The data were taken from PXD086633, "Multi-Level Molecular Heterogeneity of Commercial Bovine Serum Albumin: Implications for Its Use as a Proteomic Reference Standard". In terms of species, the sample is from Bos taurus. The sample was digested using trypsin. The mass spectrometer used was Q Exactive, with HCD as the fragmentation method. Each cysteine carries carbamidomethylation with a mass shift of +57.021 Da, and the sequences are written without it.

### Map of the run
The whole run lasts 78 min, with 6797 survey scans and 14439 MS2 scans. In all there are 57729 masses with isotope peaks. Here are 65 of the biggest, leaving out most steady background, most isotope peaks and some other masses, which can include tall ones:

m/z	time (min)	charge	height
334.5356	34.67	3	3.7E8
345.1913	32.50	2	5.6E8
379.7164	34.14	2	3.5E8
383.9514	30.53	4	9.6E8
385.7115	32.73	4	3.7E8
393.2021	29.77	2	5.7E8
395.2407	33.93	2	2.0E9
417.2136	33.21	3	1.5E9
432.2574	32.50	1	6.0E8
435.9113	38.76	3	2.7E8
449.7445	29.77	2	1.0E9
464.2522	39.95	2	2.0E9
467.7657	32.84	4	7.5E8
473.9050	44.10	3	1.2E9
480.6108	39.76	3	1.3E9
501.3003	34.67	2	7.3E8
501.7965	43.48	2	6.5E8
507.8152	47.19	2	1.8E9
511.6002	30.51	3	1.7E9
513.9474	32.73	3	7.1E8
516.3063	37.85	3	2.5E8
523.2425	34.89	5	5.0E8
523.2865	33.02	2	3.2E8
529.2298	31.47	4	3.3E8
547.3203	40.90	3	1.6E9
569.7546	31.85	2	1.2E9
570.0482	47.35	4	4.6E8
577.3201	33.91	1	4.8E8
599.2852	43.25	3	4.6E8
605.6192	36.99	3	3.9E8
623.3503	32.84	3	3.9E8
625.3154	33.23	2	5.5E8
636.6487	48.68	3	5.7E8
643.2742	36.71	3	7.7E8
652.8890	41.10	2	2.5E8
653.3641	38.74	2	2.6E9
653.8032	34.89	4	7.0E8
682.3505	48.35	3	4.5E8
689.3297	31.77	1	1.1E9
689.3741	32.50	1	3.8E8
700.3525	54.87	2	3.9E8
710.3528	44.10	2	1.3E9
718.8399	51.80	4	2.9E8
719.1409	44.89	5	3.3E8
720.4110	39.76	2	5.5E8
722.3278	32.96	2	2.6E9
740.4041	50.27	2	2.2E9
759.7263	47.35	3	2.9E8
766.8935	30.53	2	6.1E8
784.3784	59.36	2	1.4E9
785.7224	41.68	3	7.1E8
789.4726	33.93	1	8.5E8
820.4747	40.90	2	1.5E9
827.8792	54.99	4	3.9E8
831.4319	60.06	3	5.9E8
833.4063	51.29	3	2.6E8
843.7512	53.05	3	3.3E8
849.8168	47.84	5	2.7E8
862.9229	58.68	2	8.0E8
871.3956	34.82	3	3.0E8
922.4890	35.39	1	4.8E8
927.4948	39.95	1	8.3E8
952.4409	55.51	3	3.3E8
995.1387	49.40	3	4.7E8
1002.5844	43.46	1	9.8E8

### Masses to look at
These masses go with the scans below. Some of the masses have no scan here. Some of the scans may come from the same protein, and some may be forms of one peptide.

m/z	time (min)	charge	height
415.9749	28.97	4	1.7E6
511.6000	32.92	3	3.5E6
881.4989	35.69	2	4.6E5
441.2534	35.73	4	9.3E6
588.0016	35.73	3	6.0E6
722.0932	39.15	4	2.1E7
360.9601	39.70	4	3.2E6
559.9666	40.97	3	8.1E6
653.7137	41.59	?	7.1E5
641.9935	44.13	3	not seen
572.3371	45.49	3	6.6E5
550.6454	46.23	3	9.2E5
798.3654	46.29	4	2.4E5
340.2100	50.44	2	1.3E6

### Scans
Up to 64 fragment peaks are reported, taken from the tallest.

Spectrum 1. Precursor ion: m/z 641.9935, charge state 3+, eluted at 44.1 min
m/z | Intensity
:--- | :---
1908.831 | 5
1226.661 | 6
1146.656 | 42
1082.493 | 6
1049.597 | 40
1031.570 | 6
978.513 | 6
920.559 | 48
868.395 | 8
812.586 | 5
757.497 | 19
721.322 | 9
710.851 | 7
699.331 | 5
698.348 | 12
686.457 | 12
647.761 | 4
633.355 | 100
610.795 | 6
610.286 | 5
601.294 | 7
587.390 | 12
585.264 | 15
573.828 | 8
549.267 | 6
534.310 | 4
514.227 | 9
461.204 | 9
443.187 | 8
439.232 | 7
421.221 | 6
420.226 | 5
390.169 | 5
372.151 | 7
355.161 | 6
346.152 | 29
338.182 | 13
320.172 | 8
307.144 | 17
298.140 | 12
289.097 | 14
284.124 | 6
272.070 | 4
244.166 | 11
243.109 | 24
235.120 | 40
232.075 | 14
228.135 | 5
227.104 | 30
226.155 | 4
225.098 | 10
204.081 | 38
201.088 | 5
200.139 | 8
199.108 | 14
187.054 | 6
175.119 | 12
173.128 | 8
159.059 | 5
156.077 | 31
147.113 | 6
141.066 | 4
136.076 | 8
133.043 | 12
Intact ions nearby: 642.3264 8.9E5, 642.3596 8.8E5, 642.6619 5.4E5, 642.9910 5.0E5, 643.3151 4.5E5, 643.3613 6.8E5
Ions assigned: a2 204.081; y1 156.077; y2 243.109; y6 585.264; b2 232.075; b3 289.097; y7 698.348; int PEA 298.140; a1 133.043; y2-H2O 225.098; y5 514.227; y4 443.187; y3 372.151; int GPE 284.124; int AGPE 355.161
Possible sequences:
1. CAGPEALKGQTLLAAAESH (confidence 0.99)
Another precursor seems to contribute: HPEYAVSVLLR [z=2] - y1 175.119; b2 235.120; y5 587.390; y6 686.457; y7 757.497; y8 920.559; y9 1049.597; y10 1146.656

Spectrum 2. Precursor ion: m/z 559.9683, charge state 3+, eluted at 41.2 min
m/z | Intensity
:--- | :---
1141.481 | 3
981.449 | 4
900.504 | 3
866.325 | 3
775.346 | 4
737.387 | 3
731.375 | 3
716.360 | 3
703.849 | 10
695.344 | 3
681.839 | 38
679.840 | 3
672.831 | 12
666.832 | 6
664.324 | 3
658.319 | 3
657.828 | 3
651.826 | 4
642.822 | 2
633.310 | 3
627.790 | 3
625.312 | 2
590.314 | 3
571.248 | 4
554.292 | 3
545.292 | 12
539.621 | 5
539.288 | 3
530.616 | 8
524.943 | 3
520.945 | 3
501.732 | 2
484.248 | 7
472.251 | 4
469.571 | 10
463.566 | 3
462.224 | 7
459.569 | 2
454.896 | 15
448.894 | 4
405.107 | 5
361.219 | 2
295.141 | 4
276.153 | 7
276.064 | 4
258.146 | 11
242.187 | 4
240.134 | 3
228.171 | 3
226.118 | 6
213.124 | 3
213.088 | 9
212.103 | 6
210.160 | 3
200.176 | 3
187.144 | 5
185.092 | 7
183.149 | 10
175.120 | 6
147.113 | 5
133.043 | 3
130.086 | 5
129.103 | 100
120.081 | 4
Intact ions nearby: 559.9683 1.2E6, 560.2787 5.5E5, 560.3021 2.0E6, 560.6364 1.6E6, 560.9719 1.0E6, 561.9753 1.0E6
Ions assigned: no ion series assigned
Possible sequences: none found

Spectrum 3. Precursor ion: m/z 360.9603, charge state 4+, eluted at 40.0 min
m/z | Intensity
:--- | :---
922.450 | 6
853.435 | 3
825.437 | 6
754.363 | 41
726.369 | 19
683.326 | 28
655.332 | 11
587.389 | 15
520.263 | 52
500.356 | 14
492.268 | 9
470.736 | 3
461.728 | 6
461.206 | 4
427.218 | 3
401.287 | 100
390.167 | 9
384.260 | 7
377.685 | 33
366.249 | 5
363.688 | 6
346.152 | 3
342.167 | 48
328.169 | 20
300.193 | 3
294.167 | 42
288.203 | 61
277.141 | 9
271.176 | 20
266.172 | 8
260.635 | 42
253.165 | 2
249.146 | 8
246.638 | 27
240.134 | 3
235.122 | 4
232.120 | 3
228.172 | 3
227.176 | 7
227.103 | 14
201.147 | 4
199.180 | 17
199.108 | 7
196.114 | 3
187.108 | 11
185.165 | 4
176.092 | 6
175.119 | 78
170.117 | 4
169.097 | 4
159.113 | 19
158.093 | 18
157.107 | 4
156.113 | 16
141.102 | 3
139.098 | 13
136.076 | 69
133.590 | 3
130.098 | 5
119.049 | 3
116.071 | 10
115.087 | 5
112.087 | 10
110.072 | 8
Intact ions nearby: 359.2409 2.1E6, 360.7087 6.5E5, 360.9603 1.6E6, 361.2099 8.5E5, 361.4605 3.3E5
Ions assigned: y3 401.287; y1 175.119; imm(Y) 136.076; y2 288.203; b4 520.263; b5(2+) 342.167; b2 294.167; b4(2+) 260.635; b6 754.363; b6(2+) 377.685; b5 683.326; y2-NH3 271.176; a6 726.369; y1-NH3 158.093; int LL-CO 199.180; y5 587.389; y4 500.356; int PE 227.103; a5 655.332; b3-H2O(2+) 187.108; imm(R-NH3) 112.087; b2-NH3 277.141; a4 492.268; int PEY 390.167; imm(H) 110.072; a2 266.172; int PE-CO 199.108; y3-NH3 384.260; int LL 227.176; b8-H2O(2+) 461.728; a7 825.437; b8-H2O 922.450; int PEYA 461.206; y1-H2O 157.107; y3(2+) 201.147; b7 853.435; b8(2+) 470.736; b3(2+) 196.114; int SVL 300.193; b7(2+) 427.218
Possible sequences:
1. RHPEYAVSVLLR with an M+1 precursor (confidence 0.90)
2. KWPWQVSLQLR (confidence 0.05)
The evidence is split between these peptides.

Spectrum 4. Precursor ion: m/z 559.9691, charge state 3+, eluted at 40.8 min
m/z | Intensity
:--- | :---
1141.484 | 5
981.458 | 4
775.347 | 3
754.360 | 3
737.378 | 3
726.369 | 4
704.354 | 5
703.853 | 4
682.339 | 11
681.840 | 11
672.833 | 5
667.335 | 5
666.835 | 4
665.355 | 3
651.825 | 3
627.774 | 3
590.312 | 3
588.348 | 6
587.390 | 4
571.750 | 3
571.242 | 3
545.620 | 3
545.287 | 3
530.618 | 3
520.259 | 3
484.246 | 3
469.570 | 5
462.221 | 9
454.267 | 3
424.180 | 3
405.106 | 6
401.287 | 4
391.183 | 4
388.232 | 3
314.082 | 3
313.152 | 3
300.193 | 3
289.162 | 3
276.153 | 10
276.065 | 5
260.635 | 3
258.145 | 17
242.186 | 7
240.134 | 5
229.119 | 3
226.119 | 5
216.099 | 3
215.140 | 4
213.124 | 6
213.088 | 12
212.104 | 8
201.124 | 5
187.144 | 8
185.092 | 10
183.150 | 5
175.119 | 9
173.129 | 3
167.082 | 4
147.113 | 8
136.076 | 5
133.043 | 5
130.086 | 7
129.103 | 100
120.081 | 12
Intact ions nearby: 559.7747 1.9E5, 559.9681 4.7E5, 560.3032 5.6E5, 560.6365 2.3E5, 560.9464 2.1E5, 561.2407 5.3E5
Ions assigned: no ion series assigned
Possible sequences: no confident match

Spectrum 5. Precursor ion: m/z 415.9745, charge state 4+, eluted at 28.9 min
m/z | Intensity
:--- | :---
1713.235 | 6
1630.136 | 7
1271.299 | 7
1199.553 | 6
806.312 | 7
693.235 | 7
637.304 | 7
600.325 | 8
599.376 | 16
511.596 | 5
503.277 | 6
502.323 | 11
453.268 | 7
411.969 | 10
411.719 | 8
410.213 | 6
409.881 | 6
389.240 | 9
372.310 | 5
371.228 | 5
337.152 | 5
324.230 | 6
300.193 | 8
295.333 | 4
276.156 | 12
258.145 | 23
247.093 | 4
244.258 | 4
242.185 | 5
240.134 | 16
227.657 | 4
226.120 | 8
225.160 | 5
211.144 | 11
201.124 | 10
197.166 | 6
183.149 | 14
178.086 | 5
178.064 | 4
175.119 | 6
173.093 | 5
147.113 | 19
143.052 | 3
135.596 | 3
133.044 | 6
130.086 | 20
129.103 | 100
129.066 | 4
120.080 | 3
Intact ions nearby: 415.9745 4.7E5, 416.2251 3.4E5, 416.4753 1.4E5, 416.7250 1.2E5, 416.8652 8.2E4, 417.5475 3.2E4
Ions assigned: b2(2+) 129.103; y1-NH3 130.086; y1 147.113; y5 599.376; y4 502.323; parent-NH3(4+) 13C 411.969; y5(2+) 300.193; parent-NH3(4+) 411.719; int PQ(+0.98)II 453.268; y13(3+) 511.596; y2-H2O 242.185
Possible sequences:
1. KKSQAWSDMPQ(+0.98)IIK (confidence 0.80)

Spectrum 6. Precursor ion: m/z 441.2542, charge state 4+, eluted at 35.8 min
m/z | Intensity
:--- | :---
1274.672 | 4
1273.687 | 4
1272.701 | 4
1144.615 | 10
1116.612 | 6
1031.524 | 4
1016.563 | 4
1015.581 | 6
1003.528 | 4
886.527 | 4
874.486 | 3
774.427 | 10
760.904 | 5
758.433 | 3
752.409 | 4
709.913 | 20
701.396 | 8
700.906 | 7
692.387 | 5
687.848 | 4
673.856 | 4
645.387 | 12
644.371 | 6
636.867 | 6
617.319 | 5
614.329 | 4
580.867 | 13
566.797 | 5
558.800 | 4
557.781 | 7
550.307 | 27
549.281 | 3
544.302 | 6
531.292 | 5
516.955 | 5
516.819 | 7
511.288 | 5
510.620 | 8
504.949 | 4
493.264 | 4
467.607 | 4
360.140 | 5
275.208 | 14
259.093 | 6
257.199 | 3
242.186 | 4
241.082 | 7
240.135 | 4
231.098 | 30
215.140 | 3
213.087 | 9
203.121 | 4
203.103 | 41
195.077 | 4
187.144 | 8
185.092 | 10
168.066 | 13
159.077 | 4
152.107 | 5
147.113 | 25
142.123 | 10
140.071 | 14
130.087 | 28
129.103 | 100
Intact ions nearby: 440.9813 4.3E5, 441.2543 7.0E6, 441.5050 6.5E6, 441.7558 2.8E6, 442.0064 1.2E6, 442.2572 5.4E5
Ions assigned: y1-H2O 129.103; y1-NH3 130.087; y13(3+) 550.307; y1 147.113; y11(2+) 709.913; y2 275.208; y9(2+) 580.867; y10(2+) 645.387; y12(2+) 774.427; a2 187.144; y11-NH3(2+) 701.396; y11-H2O(2+) 700.906; y8(2+) 516.819; y10-NH3(2+) 636.867; int TEE 360.140; b10(2+) 614.329; b11(2+) 687.848; b2 215.140; y2-H2O 257.199
Possible sequences:
1. LTEEEKNRLNFLKK (confidence 0.99)

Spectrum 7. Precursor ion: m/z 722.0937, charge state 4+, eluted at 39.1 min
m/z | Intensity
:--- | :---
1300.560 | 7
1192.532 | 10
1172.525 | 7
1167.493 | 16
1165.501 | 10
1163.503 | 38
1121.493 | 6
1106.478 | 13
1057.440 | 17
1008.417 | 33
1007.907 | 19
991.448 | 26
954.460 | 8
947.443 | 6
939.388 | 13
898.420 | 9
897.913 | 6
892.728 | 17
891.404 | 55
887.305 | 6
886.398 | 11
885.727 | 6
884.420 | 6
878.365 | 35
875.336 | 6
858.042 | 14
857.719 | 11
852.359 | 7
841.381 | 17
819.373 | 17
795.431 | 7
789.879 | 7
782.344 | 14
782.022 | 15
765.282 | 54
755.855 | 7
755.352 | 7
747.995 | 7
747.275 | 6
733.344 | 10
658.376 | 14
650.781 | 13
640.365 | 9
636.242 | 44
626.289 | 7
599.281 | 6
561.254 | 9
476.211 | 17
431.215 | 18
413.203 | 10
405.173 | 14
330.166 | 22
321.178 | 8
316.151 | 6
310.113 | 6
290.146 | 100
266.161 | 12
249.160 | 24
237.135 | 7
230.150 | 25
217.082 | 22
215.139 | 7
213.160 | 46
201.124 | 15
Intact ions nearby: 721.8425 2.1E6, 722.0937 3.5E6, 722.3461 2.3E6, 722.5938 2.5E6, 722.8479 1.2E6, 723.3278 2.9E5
Ions assigned: no ion series assigned
Possible sequences: unassigned
Some peaks fit a peptide that may have been co-isolated: LVTDLTKVHKECCHGDLLECADDR [z=4] - b2 213.160; y2 290.146; y3 405.173; y4 476.211; y5 636.242; y6 765.282; y7 878.365; y8 991.448; y9 1106.478; y10 1163.503; y11 1300.560

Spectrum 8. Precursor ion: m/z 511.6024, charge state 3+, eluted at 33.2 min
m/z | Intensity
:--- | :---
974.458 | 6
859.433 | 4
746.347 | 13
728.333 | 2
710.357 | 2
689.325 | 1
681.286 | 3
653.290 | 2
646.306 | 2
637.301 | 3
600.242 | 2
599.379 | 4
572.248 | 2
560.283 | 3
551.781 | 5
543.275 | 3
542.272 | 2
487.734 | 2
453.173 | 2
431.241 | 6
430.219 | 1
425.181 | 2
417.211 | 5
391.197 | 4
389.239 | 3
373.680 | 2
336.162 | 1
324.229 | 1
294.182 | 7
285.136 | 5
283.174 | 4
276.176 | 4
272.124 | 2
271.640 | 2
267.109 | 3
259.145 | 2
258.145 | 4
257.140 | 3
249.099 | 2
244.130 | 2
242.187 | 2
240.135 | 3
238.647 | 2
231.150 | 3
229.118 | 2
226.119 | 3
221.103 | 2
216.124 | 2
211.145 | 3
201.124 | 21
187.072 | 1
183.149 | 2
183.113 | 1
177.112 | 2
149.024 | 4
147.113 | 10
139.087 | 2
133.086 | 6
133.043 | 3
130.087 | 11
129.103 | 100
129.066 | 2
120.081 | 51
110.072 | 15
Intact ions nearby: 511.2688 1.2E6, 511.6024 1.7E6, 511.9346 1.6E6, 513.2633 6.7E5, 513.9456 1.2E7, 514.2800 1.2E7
Ions assigned: y1-H2O 129.103; y1-NH3 130.087; y1 147.113; y5 599.379; y2-H2O 258.145; y3 389.239; y10-H2O(2+) 637.301; imm(C(cam)) 133.043; y11(2+) 710.357; b3-H2O(2+) 177.112; y10(2+) 646.306; b2 242.187
Possible sequences:
1. LKECCDKPLLEK (confidence 0.80)

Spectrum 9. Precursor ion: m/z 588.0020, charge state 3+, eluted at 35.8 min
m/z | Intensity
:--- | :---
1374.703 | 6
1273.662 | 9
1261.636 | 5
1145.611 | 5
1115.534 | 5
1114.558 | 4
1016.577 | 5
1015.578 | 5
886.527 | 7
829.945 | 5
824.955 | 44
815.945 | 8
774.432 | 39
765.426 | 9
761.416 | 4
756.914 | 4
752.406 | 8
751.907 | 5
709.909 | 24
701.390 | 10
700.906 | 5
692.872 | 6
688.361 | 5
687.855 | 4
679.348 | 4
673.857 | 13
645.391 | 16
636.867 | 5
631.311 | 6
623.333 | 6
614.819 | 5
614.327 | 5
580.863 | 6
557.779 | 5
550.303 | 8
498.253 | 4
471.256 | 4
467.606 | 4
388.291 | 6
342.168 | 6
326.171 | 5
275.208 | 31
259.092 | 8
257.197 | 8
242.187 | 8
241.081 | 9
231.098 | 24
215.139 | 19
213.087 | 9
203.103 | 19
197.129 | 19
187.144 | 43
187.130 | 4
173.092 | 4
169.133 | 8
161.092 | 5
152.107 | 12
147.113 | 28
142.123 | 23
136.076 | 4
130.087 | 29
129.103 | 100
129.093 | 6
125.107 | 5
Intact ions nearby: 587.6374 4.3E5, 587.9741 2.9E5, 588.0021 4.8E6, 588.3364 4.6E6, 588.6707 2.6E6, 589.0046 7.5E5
Same neutral mass as scan 6, at another charge and at about the same time. Recurring here: that scan's b11(2+), y1, y2, y9(2+), y10(2+), y11(2+), y12(2+) and y13(3+).
Ions assigned: y1-H2O 129.103; y13(2+) 824.955; a2 187.144; y12(2+) 774.432; y2 275.208; y1-NH3 130.087; y1 147.113; int TE 231.098; y11(2+) 709.909; int TE-CO 203.103; b2-H2O 197.129; b2 215.139; y10(2+) 645.391; int TE-H2O 213.087; int EE-H2O 241.081; y12-H2O(2+) 765.426; y13(3+) 550.303; int LK 242.187; y13-H2O(2+) 815.945; int EE 259.092; y2-H2O 257.197; b11 1374.703; y9(2+) 580.863; y3 388.291; b11(2+) 13C 688.361; b3-H2O 326.171; y11-H2O(2+) 700.906; b10(2+) 614.327; b11(2+) 687.855; b11-NH3(2+) 679.348
Possible sequences:
1. LTEEEKNRLNFLKK (confidence 0.99)

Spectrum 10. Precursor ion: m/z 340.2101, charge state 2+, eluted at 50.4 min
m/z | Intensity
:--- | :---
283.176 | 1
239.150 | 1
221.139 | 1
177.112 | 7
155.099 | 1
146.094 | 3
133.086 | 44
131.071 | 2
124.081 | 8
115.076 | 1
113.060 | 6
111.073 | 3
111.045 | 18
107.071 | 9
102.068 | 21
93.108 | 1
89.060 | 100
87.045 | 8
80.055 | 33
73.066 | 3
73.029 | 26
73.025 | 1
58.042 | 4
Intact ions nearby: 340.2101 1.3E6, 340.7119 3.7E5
Ions assigned: no ion series assigned
Possible sequences: no confident match

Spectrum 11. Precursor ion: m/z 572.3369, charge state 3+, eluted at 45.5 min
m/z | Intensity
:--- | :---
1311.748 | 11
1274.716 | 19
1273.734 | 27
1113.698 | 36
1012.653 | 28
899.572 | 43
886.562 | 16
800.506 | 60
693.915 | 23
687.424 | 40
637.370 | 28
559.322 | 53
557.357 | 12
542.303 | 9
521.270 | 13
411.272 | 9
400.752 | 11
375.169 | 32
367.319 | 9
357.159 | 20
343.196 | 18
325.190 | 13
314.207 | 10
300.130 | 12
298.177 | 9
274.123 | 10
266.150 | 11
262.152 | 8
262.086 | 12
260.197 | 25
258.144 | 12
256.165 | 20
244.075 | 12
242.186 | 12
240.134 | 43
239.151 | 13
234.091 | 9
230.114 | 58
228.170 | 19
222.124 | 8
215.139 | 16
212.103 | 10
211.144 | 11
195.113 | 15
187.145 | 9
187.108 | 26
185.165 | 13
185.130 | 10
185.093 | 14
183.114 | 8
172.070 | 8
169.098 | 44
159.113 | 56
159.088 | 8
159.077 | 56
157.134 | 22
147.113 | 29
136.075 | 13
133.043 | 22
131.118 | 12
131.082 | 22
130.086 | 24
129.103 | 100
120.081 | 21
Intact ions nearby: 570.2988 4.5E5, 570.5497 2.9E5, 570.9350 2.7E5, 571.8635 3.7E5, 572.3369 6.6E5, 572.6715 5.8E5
Ions assigned: y1-H2O 129.103; y7 800.506; int SAA 230.114; int SA 159.077; a2 159.113; y5 559.322; b2-H2O 169.098; b3-H2O 240.134; y8 899.572; y6 687.424; y10 1113.698; int LCT 375.169; y1 147.113; y9 1012.653; y11(2+) 637.370; y11 1273.734; b2 187.108; y2 260.197; y1-NH3 130.086; y12(2+) 693.915; int AL-CO 157.134; int SA-CO 131.082; imm(C(cam)) 133.043; int LCT-H2O 357.159; int AAL 256.165; int TL 215.139; int GNQ 300.130; int CT 262.086; y2-H2O 242.186; b3 258.144; y10(2+) 557.357; int CT-H2O 244.075; y7(2+) 400.752; int LC 274.123; int SAA-H2O 212.103; int AL 185.130; int TLV 314.207; int TL-CO 187.145; y5-NH3 542.303; int CT-CO 234.091
Possible sequences:
1. VSAALCTLVLKGNQLK (confidence 0.99)

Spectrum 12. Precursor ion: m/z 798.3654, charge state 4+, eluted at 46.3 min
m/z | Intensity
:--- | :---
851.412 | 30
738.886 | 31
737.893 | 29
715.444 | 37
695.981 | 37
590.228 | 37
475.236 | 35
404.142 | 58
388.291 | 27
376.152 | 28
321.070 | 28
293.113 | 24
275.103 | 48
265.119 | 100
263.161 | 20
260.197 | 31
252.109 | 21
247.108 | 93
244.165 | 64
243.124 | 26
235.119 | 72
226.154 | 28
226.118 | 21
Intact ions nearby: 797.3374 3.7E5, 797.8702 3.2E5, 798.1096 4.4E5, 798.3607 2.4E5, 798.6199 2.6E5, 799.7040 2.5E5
Ions assigned: no ion series assigned
Possible sequences: unidentified

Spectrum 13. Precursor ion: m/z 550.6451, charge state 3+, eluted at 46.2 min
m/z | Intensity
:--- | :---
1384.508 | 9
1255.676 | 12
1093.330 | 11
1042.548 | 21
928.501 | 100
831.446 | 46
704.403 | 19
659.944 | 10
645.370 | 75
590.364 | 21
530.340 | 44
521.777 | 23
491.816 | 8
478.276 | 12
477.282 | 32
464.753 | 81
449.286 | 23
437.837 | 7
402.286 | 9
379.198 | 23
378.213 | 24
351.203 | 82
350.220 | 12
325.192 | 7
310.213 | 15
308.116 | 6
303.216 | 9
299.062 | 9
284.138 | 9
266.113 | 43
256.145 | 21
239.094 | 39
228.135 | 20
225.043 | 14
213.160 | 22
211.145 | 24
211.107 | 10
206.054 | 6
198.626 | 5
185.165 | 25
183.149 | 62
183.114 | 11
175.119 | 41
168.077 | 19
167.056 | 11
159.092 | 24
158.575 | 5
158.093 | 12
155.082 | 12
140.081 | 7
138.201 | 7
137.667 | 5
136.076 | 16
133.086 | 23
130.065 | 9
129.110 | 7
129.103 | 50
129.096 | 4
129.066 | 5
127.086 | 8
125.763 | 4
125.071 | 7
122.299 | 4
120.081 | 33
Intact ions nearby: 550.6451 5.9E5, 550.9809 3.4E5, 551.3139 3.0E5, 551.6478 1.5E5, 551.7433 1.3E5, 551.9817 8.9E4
Ions assigned: y7 928.501; y7(2+) 464.753; y5 645.370; int PI-CO 183.149; y6 831.446; y4 530.340; b3-NH3 266.113; y1 175.119; b5-H2O 477.282; int IV-CO 185.165; int PI 211.145; b4-H2O 378.213; imm(W) 159.092; b4-NH3 379.198; y8(2+) 521.777; int IV 213.160; int PW-CO 256.145; y8 1042.548; b6-H2O 590.364; int LN 228.135; b7-H2O 704.403; b2-H2O 168.077; int PIV 310.213; int GP 155.082; a2 158.093; int PW 284.138; y2 303.216; y3 402.286; int GP-CO 127.086
Possible sequences:
1. QGPIVLNPWDQVKR (confidence 0.99)

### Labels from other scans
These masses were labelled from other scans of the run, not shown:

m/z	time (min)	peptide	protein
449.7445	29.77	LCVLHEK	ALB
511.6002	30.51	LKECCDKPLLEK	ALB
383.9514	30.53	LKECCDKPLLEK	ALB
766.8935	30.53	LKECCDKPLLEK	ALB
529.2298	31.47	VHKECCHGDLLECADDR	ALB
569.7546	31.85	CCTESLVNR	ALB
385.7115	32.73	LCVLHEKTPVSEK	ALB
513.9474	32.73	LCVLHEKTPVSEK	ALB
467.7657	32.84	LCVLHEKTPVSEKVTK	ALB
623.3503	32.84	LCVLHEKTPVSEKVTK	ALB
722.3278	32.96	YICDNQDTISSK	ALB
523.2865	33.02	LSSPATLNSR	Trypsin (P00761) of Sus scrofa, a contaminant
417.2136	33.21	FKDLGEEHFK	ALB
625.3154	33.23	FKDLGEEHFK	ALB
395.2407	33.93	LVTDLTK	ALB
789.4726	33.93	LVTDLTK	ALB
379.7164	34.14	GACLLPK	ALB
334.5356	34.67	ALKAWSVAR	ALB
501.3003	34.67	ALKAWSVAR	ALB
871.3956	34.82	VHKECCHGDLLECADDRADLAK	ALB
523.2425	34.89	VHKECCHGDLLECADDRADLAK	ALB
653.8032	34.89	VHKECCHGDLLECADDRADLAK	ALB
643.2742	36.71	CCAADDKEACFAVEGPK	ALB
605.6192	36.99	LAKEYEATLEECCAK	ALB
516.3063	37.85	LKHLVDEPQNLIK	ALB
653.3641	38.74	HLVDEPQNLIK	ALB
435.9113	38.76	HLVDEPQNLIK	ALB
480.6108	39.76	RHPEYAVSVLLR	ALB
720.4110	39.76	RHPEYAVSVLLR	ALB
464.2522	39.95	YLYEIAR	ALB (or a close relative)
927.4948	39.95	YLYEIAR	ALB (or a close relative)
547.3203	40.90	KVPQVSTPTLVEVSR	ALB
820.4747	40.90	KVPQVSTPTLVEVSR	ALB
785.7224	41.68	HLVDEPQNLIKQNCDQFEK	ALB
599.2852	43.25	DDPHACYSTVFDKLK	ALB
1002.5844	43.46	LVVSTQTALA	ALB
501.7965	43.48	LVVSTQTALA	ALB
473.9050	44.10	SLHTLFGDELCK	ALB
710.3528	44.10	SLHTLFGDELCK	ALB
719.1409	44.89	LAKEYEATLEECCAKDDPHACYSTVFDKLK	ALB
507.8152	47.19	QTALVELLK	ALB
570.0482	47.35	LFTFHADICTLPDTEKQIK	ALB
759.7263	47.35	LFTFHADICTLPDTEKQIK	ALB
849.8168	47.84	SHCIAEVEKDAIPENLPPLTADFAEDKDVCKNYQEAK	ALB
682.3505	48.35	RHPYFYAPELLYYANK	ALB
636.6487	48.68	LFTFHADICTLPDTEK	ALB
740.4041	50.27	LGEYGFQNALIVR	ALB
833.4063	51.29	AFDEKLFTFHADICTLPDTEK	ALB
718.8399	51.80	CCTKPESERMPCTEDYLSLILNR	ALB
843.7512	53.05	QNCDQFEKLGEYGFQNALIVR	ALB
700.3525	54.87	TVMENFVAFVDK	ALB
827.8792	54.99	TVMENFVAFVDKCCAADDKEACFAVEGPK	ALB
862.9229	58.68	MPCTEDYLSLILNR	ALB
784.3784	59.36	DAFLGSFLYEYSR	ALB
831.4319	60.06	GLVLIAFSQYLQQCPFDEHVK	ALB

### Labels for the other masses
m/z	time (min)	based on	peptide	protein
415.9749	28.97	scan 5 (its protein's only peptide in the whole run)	KKSQAWSDMPQ(+0.98)IIK (uncertain)	CRACDL, if the peptide is right (rests on one peptide)
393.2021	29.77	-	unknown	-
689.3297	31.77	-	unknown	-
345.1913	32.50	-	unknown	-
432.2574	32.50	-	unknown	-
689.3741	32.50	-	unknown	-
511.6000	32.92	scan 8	LKECCDKPLLEK (uncertain)	ALB, if the peptide is right
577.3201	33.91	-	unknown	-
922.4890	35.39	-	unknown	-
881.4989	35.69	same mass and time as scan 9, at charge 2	LTEEEKNRLNFLKK	CSN1S2
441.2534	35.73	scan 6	LTEEEKNRLNFLKK	CSN1S2
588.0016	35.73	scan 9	LTEEEKNRLNFLKK	CSN1S2
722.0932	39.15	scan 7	unknown	-
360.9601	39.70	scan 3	RHPEYAVSVLLR with an M+1 precursor	ALB
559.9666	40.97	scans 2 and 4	unknown	-
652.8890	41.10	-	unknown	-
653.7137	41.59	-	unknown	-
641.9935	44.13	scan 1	CAGPEALKGQTLLAAAESH	LRG1
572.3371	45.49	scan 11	VSAALCTLVLKGNQLK	LRG1
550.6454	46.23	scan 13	QGPIVLNPWDQVKR	CSN1S2
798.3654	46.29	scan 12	unknown	-
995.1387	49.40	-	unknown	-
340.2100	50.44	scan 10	unknown	-
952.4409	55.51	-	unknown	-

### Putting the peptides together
- Scans 1 and 11: 2 peptides of Leucine rich alpha-2-glycoprotein 1 (LRG1, A0AAA9TBW3). These scans cover residues 150-165 and 341-359 of its 359 residues.
- Scans 6, 9 and 13: 2 peptides of Alpha-S2-casein (CSN1S2, P02663). These scans cover residues 116-129 and 168-181 of its 222 residues.